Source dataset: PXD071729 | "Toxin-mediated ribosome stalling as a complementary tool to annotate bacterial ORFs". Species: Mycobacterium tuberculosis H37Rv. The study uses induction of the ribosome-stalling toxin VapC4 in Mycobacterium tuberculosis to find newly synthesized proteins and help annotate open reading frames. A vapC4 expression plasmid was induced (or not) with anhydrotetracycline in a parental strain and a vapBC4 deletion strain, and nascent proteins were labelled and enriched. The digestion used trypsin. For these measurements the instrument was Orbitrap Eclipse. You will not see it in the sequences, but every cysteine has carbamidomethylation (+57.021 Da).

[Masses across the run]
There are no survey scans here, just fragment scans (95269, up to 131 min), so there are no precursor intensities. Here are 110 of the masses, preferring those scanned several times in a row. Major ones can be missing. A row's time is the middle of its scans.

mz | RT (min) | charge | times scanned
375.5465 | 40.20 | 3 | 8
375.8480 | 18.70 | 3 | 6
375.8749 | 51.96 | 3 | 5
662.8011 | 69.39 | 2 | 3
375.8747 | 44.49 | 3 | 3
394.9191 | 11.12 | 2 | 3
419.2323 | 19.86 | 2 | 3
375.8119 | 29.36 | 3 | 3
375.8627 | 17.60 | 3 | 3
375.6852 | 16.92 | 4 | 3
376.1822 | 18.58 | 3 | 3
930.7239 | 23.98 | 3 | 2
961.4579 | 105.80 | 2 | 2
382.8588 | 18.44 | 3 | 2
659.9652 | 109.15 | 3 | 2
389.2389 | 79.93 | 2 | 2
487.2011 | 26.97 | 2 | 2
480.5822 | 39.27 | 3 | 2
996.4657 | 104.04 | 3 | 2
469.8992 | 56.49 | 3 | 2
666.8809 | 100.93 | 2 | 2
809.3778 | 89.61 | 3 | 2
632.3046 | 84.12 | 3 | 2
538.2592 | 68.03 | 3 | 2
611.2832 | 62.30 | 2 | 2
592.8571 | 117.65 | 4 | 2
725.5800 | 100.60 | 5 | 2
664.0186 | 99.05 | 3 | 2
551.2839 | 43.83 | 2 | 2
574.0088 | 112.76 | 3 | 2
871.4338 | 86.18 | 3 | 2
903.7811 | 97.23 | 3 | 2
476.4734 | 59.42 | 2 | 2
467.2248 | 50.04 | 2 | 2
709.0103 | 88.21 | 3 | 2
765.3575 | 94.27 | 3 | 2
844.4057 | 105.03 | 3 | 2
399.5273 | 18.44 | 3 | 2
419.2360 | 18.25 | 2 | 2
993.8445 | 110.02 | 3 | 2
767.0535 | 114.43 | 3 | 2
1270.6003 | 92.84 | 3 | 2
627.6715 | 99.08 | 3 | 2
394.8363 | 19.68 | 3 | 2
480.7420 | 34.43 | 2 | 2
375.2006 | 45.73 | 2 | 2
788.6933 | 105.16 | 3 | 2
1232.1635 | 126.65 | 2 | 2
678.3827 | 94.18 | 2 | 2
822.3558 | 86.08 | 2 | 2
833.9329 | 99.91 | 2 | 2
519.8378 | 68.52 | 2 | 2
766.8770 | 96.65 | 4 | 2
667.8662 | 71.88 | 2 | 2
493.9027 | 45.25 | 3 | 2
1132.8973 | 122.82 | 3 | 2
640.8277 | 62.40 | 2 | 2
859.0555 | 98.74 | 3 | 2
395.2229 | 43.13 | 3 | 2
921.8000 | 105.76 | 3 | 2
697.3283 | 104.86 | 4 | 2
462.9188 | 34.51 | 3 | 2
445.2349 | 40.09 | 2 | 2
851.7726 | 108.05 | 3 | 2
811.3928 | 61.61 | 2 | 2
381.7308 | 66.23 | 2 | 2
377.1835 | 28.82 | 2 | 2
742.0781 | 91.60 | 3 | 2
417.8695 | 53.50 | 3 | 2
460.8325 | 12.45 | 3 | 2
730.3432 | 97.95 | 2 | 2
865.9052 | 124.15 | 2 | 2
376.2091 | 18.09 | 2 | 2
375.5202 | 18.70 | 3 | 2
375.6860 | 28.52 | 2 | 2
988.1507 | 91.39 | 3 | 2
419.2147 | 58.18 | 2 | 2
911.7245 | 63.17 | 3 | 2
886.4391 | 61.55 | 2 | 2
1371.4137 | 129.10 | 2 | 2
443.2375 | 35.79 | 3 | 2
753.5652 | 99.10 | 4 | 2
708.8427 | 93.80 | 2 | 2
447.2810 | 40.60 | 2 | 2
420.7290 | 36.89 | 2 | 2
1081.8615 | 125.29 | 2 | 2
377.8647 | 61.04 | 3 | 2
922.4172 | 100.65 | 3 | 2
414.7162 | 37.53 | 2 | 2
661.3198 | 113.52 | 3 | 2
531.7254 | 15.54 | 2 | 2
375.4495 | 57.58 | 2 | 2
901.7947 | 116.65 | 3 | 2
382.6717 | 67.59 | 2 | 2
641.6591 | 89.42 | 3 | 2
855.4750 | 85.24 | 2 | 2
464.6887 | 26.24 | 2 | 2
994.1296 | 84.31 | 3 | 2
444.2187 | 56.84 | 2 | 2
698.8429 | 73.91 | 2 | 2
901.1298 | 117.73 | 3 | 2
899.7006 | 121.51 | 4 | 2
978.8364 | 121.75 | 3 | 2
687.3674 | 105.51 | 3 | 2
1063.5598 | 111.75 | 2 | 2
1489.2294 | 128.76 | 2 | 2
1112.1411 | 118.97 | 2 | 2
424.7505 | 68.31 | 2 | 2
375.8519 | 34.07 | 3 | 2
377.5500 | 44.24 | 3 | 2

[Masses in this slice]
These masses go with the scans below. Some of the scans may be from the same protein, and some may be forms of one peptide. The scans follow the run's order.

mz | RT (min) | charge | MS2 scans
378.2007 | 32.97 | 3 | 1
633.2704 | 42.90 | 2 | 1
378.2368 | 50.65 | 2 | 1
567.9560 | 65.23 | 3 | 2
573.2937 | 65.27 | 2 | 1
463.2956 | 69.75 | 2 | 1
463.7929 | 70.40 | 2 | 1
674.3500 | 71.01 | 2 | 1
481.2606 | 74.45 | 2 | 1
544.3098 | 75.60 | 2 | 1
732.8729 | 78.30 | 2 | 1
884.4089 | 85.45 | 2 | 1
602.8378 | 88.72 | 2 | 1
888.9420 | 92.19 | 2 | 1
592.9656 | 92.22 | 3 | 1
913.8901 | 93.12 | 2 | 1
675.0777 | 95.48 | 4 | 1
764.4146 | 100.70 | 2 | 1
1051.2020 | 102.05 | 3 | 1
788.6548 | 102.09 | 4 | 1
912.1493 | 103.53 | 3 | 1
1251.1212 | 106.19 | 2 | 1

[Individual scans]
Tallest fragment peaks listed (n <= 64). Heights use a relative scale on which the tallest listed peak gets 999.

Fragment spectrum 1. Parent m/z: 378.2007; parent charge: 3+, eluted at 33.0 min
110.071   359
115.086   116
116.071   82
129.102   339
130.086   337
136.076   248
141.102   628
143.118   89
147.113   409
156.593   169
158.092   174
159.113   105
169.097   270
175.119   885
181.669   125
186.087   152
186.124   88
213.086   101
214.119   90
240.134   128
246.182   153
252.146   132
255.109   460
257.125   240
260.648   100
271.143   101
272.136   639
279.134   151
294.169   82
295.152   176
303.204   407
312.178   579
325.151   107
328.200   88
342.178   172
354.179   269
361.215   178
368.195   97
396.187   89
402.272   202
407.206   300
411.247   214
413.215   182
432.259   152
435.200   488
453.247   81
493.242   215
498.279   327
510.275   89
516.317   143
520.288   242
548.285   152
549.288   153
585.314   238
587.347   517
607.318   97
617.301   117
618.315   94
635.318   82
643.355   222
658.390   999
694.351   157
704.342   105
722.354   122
Ion assignments: 175.119 [y1 +R] | 312.178 [y2 +H] | 156.593 [y2++] | 411.247 [y3 +V] | 498.279 [y4 +S] | 585.314 [y5 +S] | 272.136 [b2 +DR] | 435.200 [b3 +Y] | 548.285 [b4 +L] | 635.318 [b5 +S] | 722.354 [b6 +S] | 158.092 [y1-NH3] | 294.169 [y2-H2O] | 295.152 [y2-NH3] | 255.109 [b2-NH3] | 617.301 [b5-H2O] | 704.342 [b6-H2O] | 407.206 [a3] | 520.288 [a4] | 607.318 [a5] | 694.351 [a6] | 110.071 [imm(H)] | 136.076 [imm(Y)]
Possible sequences:
- DRYLSSVHR (prob. 0.99)

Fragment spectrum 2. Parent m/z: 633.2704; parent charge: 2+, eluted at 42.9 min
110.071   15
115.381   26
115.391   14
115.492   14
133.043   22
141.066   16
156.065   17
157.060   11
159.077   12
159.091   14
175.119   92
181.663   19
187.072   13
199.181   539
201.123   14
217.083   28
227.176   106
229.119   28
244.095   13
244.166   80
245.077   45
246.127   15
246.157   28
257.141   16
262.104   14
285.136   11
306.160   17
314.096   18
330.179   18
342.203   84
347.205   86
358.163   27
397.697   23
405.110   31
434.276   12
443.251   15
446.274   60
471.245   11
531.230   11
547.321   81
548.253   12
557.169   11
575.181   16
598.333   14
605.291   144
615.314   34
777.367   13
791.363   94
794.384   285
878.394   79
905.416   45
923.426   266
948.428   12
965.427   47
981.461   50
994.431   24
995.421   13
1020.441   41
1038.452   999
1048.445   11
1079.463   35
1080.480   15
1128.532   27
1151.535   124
Ion assignments: 175.119 [y1 +R] | 306.160 [y2 +M] | 791.363 [y6] | 878.394 [y7 +S] | 965.427 [y8 +S] | 1079.463 [y10 +GG] | 187.072 [b2 +AD] | 244.095 [b3 +G] | 531.230 [y4-NH3] | 159.077 [a2] | 159.091 [imm(W)]
Possible sequences:
- ADGGSSWGNQMR (prob. 0.90)
Looks chimeric with: IIDECSTVTAR, charge 2, m/z 632.81; its peaks: 227.176 [b2] | 246.157 [y2] | 342.203 [b3] | 347.205 [y3] | 446.274 [y4] | 471.245 [b4] | 547.321 [y5] | 794.384 [y7] | 923.426 [y8] | 1038.452 [y9] | 1151.535 [y10]

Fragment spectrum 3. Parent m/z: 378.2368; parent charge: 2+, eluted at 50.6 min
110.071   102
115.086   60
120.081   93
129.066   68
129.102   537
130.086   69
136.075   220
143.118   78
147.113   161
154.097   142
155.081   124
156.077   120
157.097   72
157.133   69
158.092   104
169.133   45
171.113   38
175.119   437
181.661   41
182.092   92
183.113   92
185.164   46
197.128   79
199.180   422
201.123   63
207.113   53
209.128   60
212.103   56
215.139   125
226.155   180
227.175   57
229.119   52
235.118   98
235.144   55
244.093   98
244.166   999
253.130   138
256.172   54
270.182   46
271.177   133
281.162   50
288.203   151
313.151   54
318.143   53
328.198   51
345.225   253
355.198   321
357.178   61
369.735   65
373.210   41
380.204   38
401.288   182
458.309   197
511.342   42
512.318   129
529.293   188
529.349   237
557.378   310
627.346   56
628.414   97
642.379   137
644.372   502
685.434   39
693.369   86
Ion assignments: 147.113 [y1 +K] | 244.166 [y2 +P] | 373.210 [y3 +E] | 529.293 [y5 +GV] | 642.379 [y6 +L] | 227.175 [b2 +LL] | 129.102 [y1-H2O] | 130.086 [y1-NH3] | 226.155 [y2-H2O] | 355.198 [y3-H2O] | 199.180 [a2] | 270.182 [LGV internal]
Possible sequences:
- LLGVEPK (prob. 0.99)
Looks chimeric with: AGAGVLLR, charge 2, m/z 378.74; its peaks: 129.066 [b2] | 175.119 [y1] | 288.203 [y2] | 401.288 [y3] | 557.378 [y5] | 628.414 [y6] | 685.434 [y7]

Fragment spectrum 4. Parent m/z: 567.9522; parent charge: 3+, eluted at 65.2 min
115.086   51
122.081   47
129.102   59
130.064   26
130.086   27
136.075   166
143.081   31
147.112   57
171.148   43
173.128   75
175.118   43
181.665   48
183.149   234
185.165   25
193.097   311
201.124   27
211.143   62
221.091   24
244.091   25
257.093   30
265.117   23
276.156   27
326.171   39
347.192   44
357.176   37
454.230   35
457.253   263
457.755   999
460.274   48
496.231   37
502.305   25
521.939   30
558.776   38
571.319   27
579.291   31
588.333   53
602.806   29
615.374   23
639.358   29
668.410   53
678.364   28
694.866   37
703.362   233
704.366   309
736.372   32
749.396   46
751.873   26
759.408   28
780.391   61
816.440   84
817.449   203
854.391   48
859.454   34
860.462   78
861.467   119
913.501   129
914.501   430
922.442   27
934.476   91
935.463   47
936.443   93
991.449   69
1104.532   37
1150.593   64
Ion assignments: 147.112 [y1 +K] | 854.391 [y8] | 991.449 [y9 +H] | 496.231 [y9++] | 1104.532 [y10 +L] | 751.873 [y14++] | 780.391 [y15++ +G] | 143.081 [b2 +AA] | 129.102 [y1-H2O] | 130.086 [y1-NH3] | 115.086 [a2] | 136.075 [imm(Y)]
Possible sequences:
- AAGDALVLHGYDEAATK (prob. 0.90)

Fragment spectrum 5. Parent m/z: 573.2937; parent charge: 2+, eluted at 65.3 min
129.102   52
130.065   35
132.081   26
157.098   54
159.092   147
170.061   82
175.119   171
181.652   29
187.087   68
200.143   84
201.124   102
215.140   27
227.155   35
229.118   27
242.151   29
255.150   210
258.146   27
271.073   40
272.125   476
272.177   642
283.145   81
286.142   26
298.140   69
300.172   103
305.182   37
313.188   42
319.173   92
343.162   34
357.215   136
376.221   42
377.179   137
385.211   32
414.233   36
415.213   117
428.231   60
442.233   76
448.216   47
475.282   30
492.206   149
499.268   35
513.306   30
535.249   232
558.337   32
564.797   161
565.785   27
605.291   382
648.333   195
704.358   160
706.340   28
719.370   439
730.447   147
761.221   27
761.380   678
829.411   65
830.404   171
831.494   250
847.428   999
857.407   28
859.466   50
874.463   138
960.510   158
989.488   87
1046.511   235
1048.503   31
Ion assignments: 175.119 [y1 +R] | 377.179 [y3 +SD] | 492.206 [y4 +D] | 605.291 [y5 +L] | 704.358 [y6 +V] | 761.380 [y7 +G] | 874.463 [y8 +L] | 989.488 [y9 +D] | 1046.511 [y10 +G] | 157.098 [b2 +VG] | 272.125 [b3 +D] | 385.211 [b4 +L] | 442.233 [b5 +G] | 129.102 [a2] | 357.215 [a4] | 414.233 [a5] | 286.142 [GDL internal] | 343.162 [GDLG internal]
Possible sequences:
- VGDLGVLDSDR (prob. 0.99)
Looks chimeric with: WIQALSEGSR, charge 2, m/z 573.80; its peaks: 300.172 [b2] | 319.173 [y3] | 428.231 [b3] | 448.216 [y4] | 499.268 [b4] | 535.249 [y5] | 648.333 [y6] | 719.370 [y7] | 847.428 [y8] | 960.510 [y9]

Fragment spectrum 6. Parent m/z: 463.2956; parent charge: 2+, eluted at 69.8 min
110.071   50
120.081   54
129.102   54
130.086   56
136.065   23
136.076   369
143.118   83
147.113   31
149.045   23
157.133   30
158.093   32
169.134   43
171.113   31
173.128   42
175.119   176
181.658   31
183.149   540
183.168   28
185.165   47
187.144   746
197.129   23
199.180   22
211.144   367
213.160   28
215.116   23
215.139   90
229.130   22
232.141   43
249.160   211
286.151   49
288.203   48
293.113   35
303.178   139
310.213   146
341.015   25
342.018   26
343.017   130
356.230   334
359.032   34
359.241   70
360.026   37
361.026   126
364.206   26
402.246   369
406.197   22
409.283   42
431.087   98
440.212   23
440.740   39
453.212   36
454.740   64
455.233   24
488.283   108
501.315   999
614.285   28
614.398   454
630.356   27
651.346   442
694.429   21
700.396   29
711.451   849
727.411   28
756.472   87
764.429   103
Ion assignments: 175.119 [y1 +R] | 232.141 [y2 +G] | 303.178 [y3 +A] | 402.246 [y4 +V] | 501.315 [y5 +V] | 614.398 [y6 +L] | 711.451 [y7 +P] | 356.230 [y7++] | 215.139 [b2 +TL] | 158.093 [y1-NH3] | 215.116 [y2-NH3] | 286.151 [y3-NH3] | 694.429 [y7-NH3] | 197.129 [b2-H2O] | 187.144 [a2] | 143.118 [VA-CO internal] | 171.113 [VA internal] | 183.149 [LP-CO internal] | 185.165 [LV-CO internal] | 211.144 [LP internal] | 213.160 [LV internal] | 310.213 [PLV internal] | 409.283 [PLVV internal]
Possible sequences:
- TLPLVVAGR (prob. 0.99)
Looks chimeric with: YLYEIAR, charge 2, m/z 464.25; its peaks: 359.241 [y3] | 488.283 [y4] | 651.346 [y5] | 764.429 [y6]

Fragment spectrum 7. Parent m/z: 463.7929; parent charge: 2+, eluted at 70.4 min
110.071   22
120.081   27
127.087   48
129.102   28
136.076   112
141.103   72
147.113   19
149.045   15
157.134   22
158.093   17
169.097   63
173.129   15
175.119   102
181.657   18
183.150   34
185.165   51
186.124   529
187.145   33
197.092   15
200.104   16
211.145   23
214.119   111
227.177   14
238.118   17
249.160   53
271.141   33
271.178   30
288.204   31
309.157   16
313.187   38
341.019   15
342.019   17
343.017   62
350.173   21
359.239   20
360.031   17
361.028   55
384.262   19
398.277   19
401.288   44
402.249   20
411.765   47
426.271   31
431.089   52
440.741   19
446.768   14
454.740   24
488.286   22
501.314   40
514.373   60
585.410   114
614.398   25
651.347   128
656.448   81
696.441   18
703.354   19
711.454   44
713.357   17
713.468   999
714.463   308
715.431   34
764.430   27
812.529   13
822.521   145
Ion assignments: 175.119 [y1 +R] | 288.204 [y2 +I] | 401.288 [y3 +L] | 514.373 [y4 +I] | 585.410 [y5 +A] | 656.448 [y6 +A] | 713.468 [y7 +G] | 812.529 [y8 +V] | 214.119 [b2 +NV] | 271.141 [b3 +G] | 158.093 [y1-NH3] | 271.178 [y2-NH3] | 384.262 [y3-NH3] | 696.441 [y7-NH3] | 197.092 [b2-NH3] | 186.124 [a2] | 200.104 [GAA internal] | 227.177 [IL internal] | 313.187 [GAAI internal]
Possible sequences:
- NVGAAILIR (prob. 0.99)
Looks chimeric with: TLPLVVAGR, charge 2, m/z 463.30; its peaks: 402.249 [y4] | 501.314 [y5] | 614.398 [y6] | 711.454 [y7]

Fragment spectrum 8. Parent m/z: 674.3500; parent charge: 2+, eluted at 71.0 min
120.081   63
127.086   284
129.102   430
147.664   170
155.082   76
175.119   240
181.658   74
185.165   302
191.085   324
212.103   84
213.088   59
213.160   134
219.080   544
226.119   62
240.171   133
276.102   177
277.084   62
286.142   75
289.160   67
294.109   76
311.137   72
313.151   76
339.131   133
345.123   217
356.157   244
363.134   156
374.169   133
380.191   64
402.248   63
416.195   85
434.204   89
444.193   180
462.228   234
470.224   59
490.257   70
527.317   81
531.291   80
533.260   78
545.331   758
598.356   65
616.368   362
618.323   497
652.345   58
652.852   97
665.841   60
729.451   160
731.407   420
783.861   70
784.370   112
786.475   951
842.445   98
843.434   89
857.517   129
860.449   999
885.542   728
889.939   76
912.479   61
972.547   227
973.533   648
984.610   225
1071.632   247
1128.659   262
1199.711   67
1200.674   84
Ion assignments: 175.119 [y1 +R] | 729.451 [y7] | 786.475 [y8 +G] | 857.517 [y9 +A] | 972.547 [y10 +D] | 1071.632 [y11 +V] | 1200.674 [y12 +E] | 277.084 [b2 +M(+15.99)E] | 527.317 [y11-H2O++] | 213.088 [b2-CH4SO] | 665.841 [p-NH3++]
Possible sequences:
- M(+15.99)EVDAGGATVLLR (prob. 0.99)
Looks chimeric with: M(+15.99)AGSVVGLAPSTLK, charge 2, m/z 673.87; its peaks: 219.080 [b2] | 276.102 [b3] | 363.134 [b4] | 545.331 [y5] | 616.368 [y6] | 885.542 [y9] | 984.610 [y10] | 1128.659 [y12]

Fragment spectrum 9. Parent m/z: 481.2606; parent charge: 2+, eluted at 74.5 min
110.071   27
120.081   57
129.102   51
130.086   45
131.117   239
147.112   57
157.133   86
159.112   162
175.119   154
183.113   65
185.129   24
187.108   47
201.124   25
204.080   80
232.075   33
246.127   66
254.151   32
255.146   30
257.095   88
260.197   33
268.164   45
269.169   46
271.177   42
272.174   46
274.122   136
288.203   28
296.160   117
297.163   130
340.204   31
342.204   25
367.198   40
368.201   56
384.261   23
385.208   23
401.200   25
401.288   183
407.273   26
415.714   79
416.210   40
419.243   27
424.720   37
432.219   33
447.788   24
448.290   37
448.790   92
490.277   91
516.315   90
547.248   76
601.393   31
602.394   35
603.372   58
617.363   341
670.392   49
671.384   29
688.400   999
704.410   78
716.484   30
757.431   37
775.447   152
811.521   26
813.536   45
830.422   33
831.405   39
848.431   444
Ion assignments: 175.119 [y1 +R] | 288.203 [y2 +L] | 401.288 [y3 +L] | 516.315 [y4 +D] | 617.363 [y5 +T] | 688.400 [y6 +A] | 848.431 [y7 +C] | 424.720 [y7++] | 274.122 [b2 +LC] | 271.177 [y2-NH3] | 384.261 [y3-NH3] | 670.392 [y6-H2O] | 830.422 [y7-H2O] | 831.405 [y7-NH3] | 415.714 [y7-H2O++] | 416.210 [y7-NH3++] | 246.127 [a2] | 204.080 [CA-CO internal] | 232.075 [CA internal] | 342.204 [DLL internal] | 401.200 [ATDL internal]
Possible sequences:
- LCATDLLR (prob. 0.99)
Looks chimeric with: SVATLAFPR, charge 2, m/z 481.28; its peaks: 187.108 [b2] | 272.174 [y2] | 419.243 [y3] | 490.277 [y4] | 704.410 [y6] | 775.447 [y7]

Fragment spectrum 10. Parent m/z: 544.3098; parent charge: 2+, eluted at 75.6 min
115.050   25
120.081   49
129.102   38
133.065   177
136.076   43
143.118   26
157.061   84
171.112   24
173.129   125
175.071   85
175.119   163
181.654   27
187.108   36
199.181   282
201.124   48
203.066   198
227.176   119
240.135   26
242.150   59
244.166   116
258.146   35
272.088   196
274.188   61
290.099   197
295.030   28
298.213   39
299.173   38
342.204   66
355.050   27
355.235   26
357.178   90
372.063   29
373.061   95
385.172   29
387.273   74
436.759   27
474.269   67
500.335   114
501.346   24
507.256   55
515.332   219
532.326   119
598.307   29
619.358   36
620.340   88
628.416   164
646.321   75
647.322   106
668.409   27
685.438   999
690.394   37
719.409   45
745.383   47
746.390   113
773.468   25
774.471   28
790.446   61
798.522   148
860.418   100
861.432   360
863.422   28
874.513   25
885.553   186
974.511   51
Ion assignments: 175.119 [y1 +R] | 274.188 [y2 +V] | 387.273 [y3 +I] | 515.332 [y4 +Q] | 628.416 [y5 +L] | 685.438 [y6 +G] | 798.522 [y7 +L] | 885.553 [y8 +S] | 203.066 [b2 +SD] | 290.099 [b3 +S] | 668.409 [y6-NH3] | 272.088 [b3-H2O] | 385.172 [b4-H2O] | 175.071 [a2] | 143.118 [LG-CO internal] | 171.112 [LG internal] | 173.129 [SL-CO internal] | 201.124 [SL internal] | 240.135 [SLG-H2O internal] | 242.150 [LQ internal] | 258.146 [SLG internal] | 299.173 [GLQ internal] | 355.235 [LQI internal]
Possible sequences:
- SDSLGLQIVR (prob. 0.99)
Looks chimeric with: LLDVGDLGER, charge 2, m/z 543.79; its peaks: 227.176 [b2] | 342.204 [b3] | 474.269 [y4] | 646.321 [y6] | 745.383 [y7] | 860.418 [y8]

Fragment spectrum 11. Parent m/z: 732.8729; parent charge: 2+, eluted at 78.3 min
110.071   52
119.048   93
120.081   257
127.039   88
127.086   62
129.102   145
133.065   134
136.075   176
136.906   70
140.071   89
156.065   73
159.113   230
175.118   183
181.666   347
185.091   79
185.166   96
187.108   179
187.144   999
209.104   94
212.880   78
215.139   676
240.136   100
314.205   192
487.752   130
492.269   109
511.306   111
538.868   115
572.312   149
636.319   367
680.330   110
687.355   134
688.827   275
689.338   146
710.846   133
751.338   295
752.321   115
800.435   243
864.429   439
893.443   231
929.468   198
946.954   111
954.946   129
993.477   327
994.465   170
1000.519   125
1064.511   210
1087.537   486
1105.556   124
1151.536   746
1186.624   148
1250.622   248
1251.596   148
Ion assignments: 175.118 [y1 +R] | 492.269 [y4 +LGM(+15.99)] | 636.319 [y6 +GS] | 751.338 [y7 +D] | 864.429 [y8 +L] | 993.477 [y9 +E] | 1064.511 [y10 +A] | 1151.536 [y11 +S] | 1250.622 [y12 +V] | 215.139 [b2 +TL] | 314.205 [b3 +V] | 800.435 [y8-CH4SO] | 929.468 [y9-CH4SO] | 1087.537 [y11-CH4SO] | 187.144 [a2] | 159.113 [VS-CO internal] | 187.108 [VS internal]
Possible sequences:
- TLVSAELDGSLGM(+15.99)R (prob. 0.99)

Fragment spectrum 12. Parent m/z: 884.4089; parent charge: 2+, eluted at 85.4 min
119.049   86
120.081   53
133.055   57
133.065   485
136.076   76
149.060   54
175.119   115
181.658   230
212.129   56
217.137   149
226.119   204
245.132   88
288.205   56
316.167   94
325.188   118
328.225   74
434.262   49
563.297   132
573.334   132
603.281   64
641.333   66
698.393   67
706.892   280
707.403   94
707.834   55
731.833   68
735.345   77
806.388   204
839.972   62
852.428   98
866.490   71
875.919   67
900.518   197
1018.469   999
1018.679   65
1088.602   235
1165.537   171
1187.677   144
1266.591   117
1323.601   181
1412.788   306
Ion assignments: 175.119 [y1 +R] | 563.297 [y5] | 735.345 [y7 +GD] | 806.388 [y8 +A] | 1018.469 [y10 +PD] | 1165.537 [y11 +F] | 1266.591 [y12 +T] | 1323.601 [y13 +G] | 245.132 [b2 +ML] | 316.167 [b3 +A] | 603.281 [b6 +EGT] | 217.137 [a2] | 120.081 [imm(F)]
Possible sequences:
- MLAEGTFPDAGDVAMSR (prob. 0.99)

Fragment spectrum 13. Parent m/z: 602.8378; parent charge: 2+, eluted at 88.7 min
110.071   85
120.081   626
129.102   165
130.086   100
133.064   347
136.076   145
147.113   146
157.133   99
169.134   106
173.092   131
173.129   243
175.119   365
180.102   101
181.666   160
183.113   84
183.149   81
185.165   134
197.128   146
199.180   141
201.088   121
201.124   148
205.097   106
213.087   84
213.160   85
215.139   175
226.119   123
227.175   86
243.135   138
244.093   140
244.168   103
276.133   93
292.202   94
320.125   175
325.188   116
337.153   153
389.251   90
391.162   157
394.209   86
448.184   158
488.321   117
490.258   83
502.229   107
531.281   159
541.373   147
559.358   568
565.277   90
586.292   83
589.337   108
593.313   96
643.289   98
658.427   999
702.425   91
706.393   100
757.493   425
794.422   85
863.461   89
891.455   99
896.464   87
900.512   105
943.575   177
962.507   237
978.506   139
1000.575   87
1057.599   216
Ion assignments: 175.119 [y1 +R] | 389.251 [y3 +LT] | 488.321 [y4 +V] | 559.358 [y5 +A] | 658.427 [y6 +V] | 757.493 [y7 +V] | 1000.575 [y9 +DQ] | 1057.599 [y10 +G] | 205.097 [b2 +FG] | 320.125 [b3 +D] | 448.184 [b4 +Q] | 120.081 [imm(F)]
Possible sequences:
- FGDQVVAVLTR (prob. 0.99)

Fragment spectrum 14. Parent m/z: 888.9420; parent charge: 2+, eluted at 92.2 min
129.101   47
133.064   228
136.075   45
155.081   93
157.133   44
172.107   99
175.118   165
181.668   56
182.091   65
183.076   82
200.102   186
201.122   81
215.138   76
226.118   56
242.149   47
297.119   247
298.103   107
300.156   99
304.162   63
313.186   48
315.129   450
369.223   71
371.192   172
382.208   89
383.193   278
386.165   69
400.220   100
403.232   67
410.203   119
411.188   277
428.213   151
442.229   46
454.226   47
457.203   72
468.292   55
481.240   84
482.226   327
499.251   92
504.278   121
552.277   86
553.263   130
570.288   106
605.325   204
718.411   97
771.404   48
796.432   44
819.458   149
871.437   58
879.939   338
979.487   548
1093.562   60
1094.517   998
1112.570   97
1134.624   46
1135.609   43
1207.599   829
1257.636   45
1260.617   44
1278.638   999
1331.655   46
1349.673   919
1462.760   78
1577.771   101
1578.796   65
Ion assignments: 175.118 [y1 +R] | 304.162 [y2 +E] | 403.232 [y3 +V] | 504.278 [y4 +T] | 605.325 [y5 +T] | 718.411 [y6 +L] | 819.458 [y7 +T] | 979.487 [y8 +C] | 1094.517 [y9 +D] | 1207.599 [y10 +L] | 1278.638 [y11 +A] | 1349.673 [y12 +A] | 1462.760 [y13 +I] | 1577.771 [y14 +D] | 200.102 [b2 +QA] | 315.129 [b3 +D] | 428.213 [b4 +I] | 499.251 [b5 +A] | 570.288 [b6 +A] | 1260.617 [y11-H2O] | 1331.655 [y12-H2O] | 182.091 [b2-H2O] | 183.076 [b2-NH3] | 297.119 [b3-H2O] | 298.103 [b3-NH3] | 410.203 [b4-H2O] | 411.188 [b4-NH3] | 481.240 [b5-H2O] | 482.226 [b5-NH3] | 552.277 [b6-H2O] | 553.263 [b6-NH3] | 172.107 [a2] | 400.220 [a4] | 879.939 [p-H2O++] | 201.122 [TV internal] | 215.138 [TL internal] | 300.156 [ADI internal] | 371.192 [ADIA internal]
Possible sequences:
- QADIAALDCTLTTVER (prob. 0.99)

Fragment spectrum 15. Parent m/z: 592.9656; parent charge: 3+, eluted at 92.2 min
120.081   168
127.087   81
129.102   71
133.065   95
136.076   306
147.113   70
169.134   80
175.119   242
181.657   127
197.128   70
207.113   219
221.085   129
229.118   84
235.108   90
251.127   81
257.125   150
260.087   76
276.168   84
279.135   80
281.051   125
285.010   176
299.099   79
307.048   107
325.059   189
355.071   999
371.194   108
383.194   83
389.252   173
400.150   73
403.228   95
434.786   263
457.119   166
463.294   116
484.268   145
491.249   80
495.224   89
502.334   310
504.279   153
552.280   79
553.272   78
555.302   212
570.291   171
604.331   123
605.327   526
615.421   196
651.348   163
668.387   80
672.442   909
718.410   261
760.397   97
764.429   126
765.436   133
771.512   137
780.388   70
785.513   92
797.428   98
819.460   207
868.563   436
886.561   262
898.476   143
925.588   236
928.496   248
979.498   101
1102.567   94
The same neutral mass as scan 14, at another charge and at about the same time. Recurring here: scan 14's b6, y1, y3, y4, y5, y6, y7 and y8.
Ion assignments: 175.119 [y1 +R] | 403.228 [y3 +VE] | 504.279 [y4 +T] | 605.327 [y5 +T] | 718.410 [y6 +L] | 819.460 [y7 +T] | 979.498 [y8 +C] | 570.291 [b6] | 552.280 [b6-H2O] | 780.388 [b8-H2O]
Possible sequences:
- QADIAALDCTLTTVER (prob. 0.99)
Looks chimeric with: MQDNWGFTELAAHTR, charge 3, m/z 592.94; its peaks: 276.168 [y2] | 484.268 [y4] | 555.302 [y5] | 668.387 [y6] | 797.428 [y7] | 898.476 [y8] | 1102.567 [y10]

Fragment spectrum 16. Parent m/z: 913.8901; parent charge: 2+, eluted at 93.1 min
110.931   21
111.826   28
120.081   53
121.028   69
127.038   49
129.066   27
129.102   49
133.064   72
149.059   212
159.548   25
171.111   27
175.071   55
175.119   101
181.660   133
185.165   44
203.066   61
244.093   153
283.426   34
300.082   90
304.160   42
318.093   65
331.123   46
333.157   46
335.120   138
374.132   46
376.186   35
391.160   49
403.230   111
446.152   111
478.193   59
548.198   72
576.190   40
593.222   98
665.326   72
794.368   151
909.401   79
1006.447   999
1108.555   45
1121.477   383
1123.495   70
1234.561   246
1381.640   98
Ion assignments: 175.119 [y1 +R] | 304.160 [y2 +E] | 403.230 [y3 +V] | 665.326 [y5 +FD] | 794.368 [y6 +E] | 909.401 [y7 +D] | 1006.447 [y8 +P] | 1121.477 [y9 +D] | 1234.561 [y10 +L] | 1381.640 [y11 +F] | 203.066 [b2 +DS] | 318.093 [b3 +D] | 446.152 [b4 +Q] | 593.222 [b5 +F] | 300.082 [b3-H2O] | 576.190 [b5-NH3] | 175.071 [a2] | 244.093 [DQ internal] | 331.123 [SDQ internal] | 376.186 [FLD internal] | 391.160 [DQF internal] | 478.193 [SDQF internal] | 120.081 [imm(F)]
Possible sequences:
- DSDQFLDPDEFDVER (prob. 0.99)

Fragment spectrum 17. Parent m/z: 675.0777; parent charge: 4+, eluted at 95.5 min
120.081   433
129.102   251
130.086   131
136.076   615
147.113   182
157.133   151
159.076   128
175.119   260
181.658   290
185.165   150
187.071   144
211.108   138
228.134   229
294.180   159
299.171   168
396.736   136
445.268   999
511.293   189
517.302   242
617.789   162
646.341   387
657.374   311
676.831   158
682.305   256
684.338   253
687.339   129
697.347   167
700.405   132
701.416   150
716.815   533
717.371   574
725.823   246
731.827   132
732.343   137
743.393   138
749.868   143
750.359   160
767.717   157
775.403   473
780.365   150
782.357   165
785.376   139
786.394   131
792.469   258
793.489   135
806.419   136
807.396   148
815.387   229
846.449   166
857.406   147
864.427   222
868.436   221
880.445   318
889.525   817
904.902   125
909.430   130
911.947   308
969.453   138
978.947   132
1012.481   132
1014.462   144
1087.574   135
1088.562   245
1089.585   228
Ion assignments: 147.113 [y1 +K] | 517.302 [y5] | 646.341 [y6 +E] | 717.371 [y7 +A] | 880.445 [y8 +Y] | 780.365 [b6] | 684.338 [b11++] | 815.387 [b13++ +FD] | 909.430 [b15++ +TS] | 129.102 [y1-H2O] | 130.086 [y1-NH3] | 857.406 [b14-NH3++] | 687.339 [PVEVFD internal] | 120.081 [imm(F)] | 136.076 [imm(Y)]
Possible sequences:
- WAEQHKYPVEVFDTSYAEEAGIK (prob. 0.90)

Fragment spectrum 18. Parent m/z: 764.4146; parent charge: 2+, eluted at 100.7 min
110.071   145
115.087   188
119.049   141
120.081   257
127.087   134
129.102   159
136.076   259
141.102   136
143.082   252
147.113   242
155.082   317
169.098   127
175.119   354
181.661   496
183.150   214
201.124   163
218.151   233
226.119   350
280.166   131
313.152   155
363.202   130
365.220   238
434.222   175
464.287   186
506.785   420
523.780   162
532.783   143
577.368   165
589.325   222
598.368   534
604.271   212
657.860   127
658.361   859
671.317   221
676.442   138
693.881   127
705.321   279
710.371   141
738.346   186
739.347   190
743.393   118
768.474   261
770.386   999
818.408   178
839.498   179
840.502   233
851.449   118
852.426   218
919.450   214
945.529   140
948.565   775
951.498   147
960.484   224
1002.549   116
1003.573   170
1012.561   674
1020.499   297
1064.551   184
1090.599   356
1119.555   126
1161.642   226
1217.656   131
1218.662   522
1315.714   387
Ion assignments: 147.113 [y1 +K] | 218.151 [y2 +A] | 365.220 [y3 +F] | 464.287 [y4 +V] | 577.368 [y5 +L] | 676.442 [y6 +V] | 839.498 [y7 +Y] | 1217.656 [y11] | 657.860 [y12++ +P] | 143.082 [b2 +AA] | 1064.551 [b11] | 129.102 [y1-H2O] | 201.124 [y2-NH3] | 671.317 [b8-H2O] | 115.087 [a2] | 226.119 [APG internal] | 313.152 [PGAS internal] | 120.081 [imm(F)] | 136.076 [imm(Y)]
Possible sequences:
- AAAPGASYYVLVFAK (prob. 0.99)
Looks chimeric with: YHEALGVPISTLPM(+15.99)AVPVNLR, charge 3, m/z 765.08; its peaks: 175.119 [y1] | 598.368 [y5] | 768.474 [y7] | 770.386 [b7] | 1012.561 [y9]

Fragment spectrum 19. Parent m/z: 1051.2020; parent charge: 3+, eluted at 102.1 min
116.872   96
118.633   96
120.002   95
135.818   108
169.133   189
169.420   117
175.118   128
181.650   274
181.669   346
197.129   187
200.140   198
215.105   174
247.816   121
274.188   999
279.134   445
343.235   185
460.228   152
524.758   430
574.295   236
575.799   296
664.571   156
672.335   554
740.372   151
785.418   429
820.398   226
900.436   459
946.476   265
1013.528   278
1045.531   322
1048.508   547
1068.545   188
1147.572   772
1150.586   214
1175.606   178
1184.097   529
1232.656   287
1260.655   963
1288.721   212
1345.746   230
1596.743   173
Ion assignments: 175.118 [y1 +R] | 274.188 [y2 +V] | 672.335 [y6] | 785.418 [y7 +I] | 900.436 [y8 +D] | 1013.528 [y9 +I] | 1150.586 [y10 +H] | 575.799 [y10++] | 1596.743 [y14] | 946.476 [y17++ +PVV] | 820.398 [b7] | 460.228 [b8++ +V] | 1048.508 [b9 +E] | 524.758 [b9++] | 1147.572 [b10 +V] | 574.295 [b10++] | 1260.655 [b11 +L] | 1184.097 [b21++] | 215.105 [y4-NH3++] | 279.134 [y5-H2O++] | 1045.531 [p-NH3+++] | 169.133 [PV-CO internal] | 197.129 [PV internal]
Possible sequences:
- RQTSFAEVEVLPVVETTDHIDIPEGDVR (prob. 0.90)

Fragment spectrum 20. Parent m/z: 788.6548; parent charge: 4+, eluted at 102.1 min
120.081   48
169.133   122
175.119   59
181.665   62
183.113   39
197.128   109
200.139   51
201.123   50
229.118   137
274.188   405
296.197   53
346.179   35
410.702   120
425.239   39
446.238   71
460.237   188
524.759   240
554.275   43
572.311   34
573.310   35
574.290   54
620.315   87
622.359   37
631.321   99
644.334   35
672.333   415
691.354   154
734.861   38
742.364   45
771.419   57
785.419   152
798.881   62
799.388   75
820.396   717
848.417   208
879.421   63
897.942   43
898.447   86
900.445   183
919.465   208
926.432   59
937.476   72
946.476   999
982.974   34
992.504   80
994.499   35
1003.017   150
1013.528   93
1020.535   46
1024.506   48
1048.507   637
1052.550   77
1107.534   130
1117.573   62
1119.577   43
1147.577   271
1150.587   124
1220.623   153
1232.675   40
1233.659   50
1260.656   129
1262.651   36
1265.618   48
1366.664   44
The same neutral mass as scan 19, in a different charge state and at about the same time. Recurring here: scan 19's y1, y2, y6, y7, y8, y9, y10 and y17++.
Ion assignments: 175.119 [y1 +R] | 274.188 [y2 +V] | 446.238 [y4 +GD] | 672.333 [y6 +PE] | 785.419 [y7 +I] | 900.445 [y8 +D] | 1013.528 [y9 +I] | 1150.587 [y10 +H] | 1265.618 [y11 +D] | 1366.664 [y12 +T] | 798.881 [y14++ +ET] | 848.417 [y15++ +V] | 897.942 [y16++ +V] | 946.476 [y17++ +P] | 631.321 [y17+++] | 1003.017 [y18++ +L] | 1052.550 [y19++ +V] | 620.315 [b5] | 691.354 [b6 +A] | 346.179 [b6++] | 820.396 [b7 +E] | 410.702 [b7++] | 919.465 [b8 +V] | 460.237 [b8++] | 1048.507 [b9 +E] | 524.759 [b9++] | 1147.577 [b10 +V] | 574.290 [b10++] | 1260.656 [b11 +L] | 937.476 [y17-H2O++] | 994.499 [y18-NH3++] | 992.504 [b18-H2O++] | 1117.573 [b20-H2O++] | 1119.577 [a10] | 1232.675 [a11] | 169.133 [PV-CO internal] | 197.128 [PV internal] | 201.123 [EV-CO internal] | 229.118 [EV internal] | 296.197 [PVV internal] | 425.239 [PVVE internal] | 120.081 [imm(F)] | 799.388 [y14++ 13C] | 898.447 [y16++ 13C]
Possible sequences:
- RQTSFAEVEVLPVVETTDHIDIPEGDVR (prob. 0.99)

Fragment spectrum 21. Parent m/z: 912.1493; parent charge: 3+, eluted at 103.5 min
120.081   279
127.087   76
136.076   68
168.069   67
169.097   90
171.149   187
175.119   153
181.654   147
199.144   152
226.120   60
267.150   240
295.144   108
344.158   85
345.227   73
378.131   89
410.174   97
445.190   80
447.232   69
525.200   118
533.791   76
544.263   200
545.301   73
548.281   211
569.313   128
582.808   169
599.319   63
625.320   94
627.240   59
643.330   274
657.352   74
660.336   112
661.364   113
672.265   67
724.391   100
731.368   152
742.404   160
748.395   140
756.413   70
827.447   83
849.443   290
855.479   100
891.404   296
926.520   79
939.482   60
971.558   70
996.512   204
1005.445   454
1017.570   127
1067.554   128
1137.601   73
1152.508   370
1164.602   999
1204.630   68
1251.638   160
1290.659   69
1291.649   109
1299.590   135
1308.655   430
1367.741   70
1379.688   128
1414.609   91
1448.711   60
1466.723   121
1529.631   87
Ion assignments: 175.119 [y1 +R] | 447.232 [y4 +SAN] | 548.281 [y5 +T] | 661.364 [y6 +I] | 748.395 [y7 +S] | 849.443 [y8 +T] | 996.512 [y9 +F] | 1067.554 [y10 +A] | 1164.602 [y11 +P] | 582.808 [y11++] | 1251.638 [y12 +S] | 1308.655 [y13 +G] | 1379.688 [y14 +A] | 1466.723 [y15 +S] | 199.144 [b2 +VV] | 544.263 [b5 +TED] | 643.330 [b6 +V] | 742.404 [b7 +V] | 855.479 [b8 +I] | 926.520 [b9 +A] | 731.368 [y7-NH3] | 1448.711 [y15-H2O] | 625.320 [b6-H2O] | 724.391 [b7-H2O] | 171.149 [a2] | 169.097 [PA internal] | 120.081 [imm(F)]
Possible sequences:
- VVTEDVVIAGTALSAGSPAFTSITSANR (prob. 0.99)
Looks chimeric with: FFDDFFNCADEAGIR, charge 2, m/z 912.39; its peaks: 295.144 [b2] | 345.227 [y3] | 410.174 [b3] | 525.200 [b4] | 545.301 [y5] | 660.336 [y6] | 672.265 [b5] | 891.404 [y8] | 1005.445 [y9] | 1152.508 [y10] | 1414.609 [y12] | 1529.631 [y13]

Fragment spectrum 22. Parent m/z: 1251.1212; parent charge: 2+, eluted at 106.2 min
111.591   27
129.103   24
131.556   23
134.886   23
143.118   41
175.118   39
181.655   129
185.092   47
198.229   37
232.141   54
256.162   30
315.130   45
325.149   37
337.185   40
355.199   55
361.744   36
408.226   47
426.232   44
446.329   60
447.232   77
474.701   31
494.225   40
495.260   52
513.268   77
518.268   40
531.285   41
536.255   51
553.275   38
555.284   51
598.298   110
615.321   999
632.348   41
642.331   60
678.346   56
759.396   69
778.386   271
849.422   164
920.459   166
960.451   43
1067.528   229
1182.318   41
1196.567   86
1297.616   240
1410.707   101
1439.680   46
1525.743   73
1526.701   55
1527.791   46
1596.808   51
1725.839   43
Ion assignments: 175.118 [y1 +R] | 232.141 [y2 +G] | 447.232 [y5 +GSA] | 518.268 [y6 +A] | 615.321 [y7 +P] | 778.386 [y8 +Y] | 849.422 [y9 +A] | 920.459 [y10 +A] | 1067.528 [y11 +F] | 1196.567 [y12 +E] | 1297.616 [y13 +T] | 1410.707 [y14 +I] | 1525.743 [y15 +D] | 678.346 [b7] | 598.298 [y7-NH3] | 355.199 [b4-H2O] | 426.232 [b5-H2O] | 513.268 [b6-H2O] | 759.396 [b8-H2O] | 143.118 [a2] | 315.130 [QAD internal]
Possible sequences:
- GLTTASFVQADITEFAAYPAGSAGR (prob. 0.99)

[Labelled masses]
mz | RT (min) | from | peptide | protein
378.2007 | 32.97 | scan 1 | DRYLSSVHR | 2-heptyl-1-hydroxyquinolin-4(1H)-one methyltransferase (O69667)
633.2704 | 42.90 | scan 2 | ADGGSSWGNQMR | prfB
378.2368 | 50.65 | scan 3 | LLGVEPK | cyp141
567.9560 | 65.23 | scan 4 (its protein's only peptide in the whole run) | AAGDALVLHGYDEAATK | Deacetylase (P71837) (rests on one peptide)
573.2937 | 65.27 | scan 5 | VGDLGVLDSDR | pdtaS
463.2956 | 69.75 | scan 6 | TLPLVVAGR | pdtaS
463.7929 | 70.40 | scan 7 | NVGAAILIR | pdtaS
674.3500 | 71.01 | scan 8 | M(+15.99)EVDAGGATVLLR | pdtaS
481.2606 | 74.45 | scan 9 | LCATDLLR | pdtaS
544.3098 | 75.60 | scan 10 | SDSLGLQIVR | pdtaS
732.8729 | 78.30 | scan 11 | TLVSAELDGSLGM(+15.99)R | pdtaS
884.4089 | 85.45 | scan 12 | MLAEGTFPDAGDVAMSR | pdtaS
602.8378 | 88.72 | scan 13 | FGDQVVAVLTR | pdtaS
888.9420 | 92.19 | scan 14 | QADIAALDCTLTTVER | prfB
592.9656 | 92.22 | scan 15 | QADIAALDCTLTTVER | prfB
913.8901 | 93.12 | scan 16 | DSDQFLDPDEFDVER | cyp141
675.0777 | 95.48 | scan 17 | WAEQHKYPVEVFDTSYAEEAGIK | prfB
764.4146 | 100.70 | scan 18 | AAAPGASYYVLVFAK | 2-heptyl-1-hydroxyquinolin-4(1H)-one methyltransferase (O69667)
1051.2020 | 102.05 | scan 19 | RQTSFAEVEVLPVVETTDHIDIPEGDVR | prfB
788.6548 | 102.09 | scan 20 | RQTSFAEVEVLPVVETTDHIDIPEGDVR | prfB
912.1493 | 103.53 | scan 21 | VVTEDVVIAGTALSAGSPAFTSITSANR | cyp141
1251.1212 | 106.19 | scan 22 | GLTTASFVQADITEFAAYPAGSAGR | 2-heptyl-1-hydroxyquinolin-4(1H)-one methyltransferase (O69667)

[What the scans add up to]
- Scans 1, 18 and 22: 3 peptides of 2-heptyl-1-hydroxyquinolin-4(1H)-one methyltransferase (Rv3699, O69667). These scans cover residues 88-112 and 131-154 of its 233 residues.
- Scans 2, 14, 15, 17, 19 and 20: 4 peptides of Peptide chain release factor 2 (prfB, P9WHG1). These scans cover residues 6-21, 156-178, 214-241 and 313-324 of its 371 residues.
- Scans 3, 16 and 21: 3 peptides of Putative cytochrome P450 141 (cyp141, P9WPL7). These scans cover residues 151-157 and 289-331 of its 400 residues.
- Scans 5, 6, 7, 8, 9, 10, 11, 12 and 13: 9 peptides of Sensor histidine kinase PdtaS (pdtaS, P9WGL5). These scans cover residues 118-128, 148-172, 249-279, 385-395 and 455-478 of its 501 residues.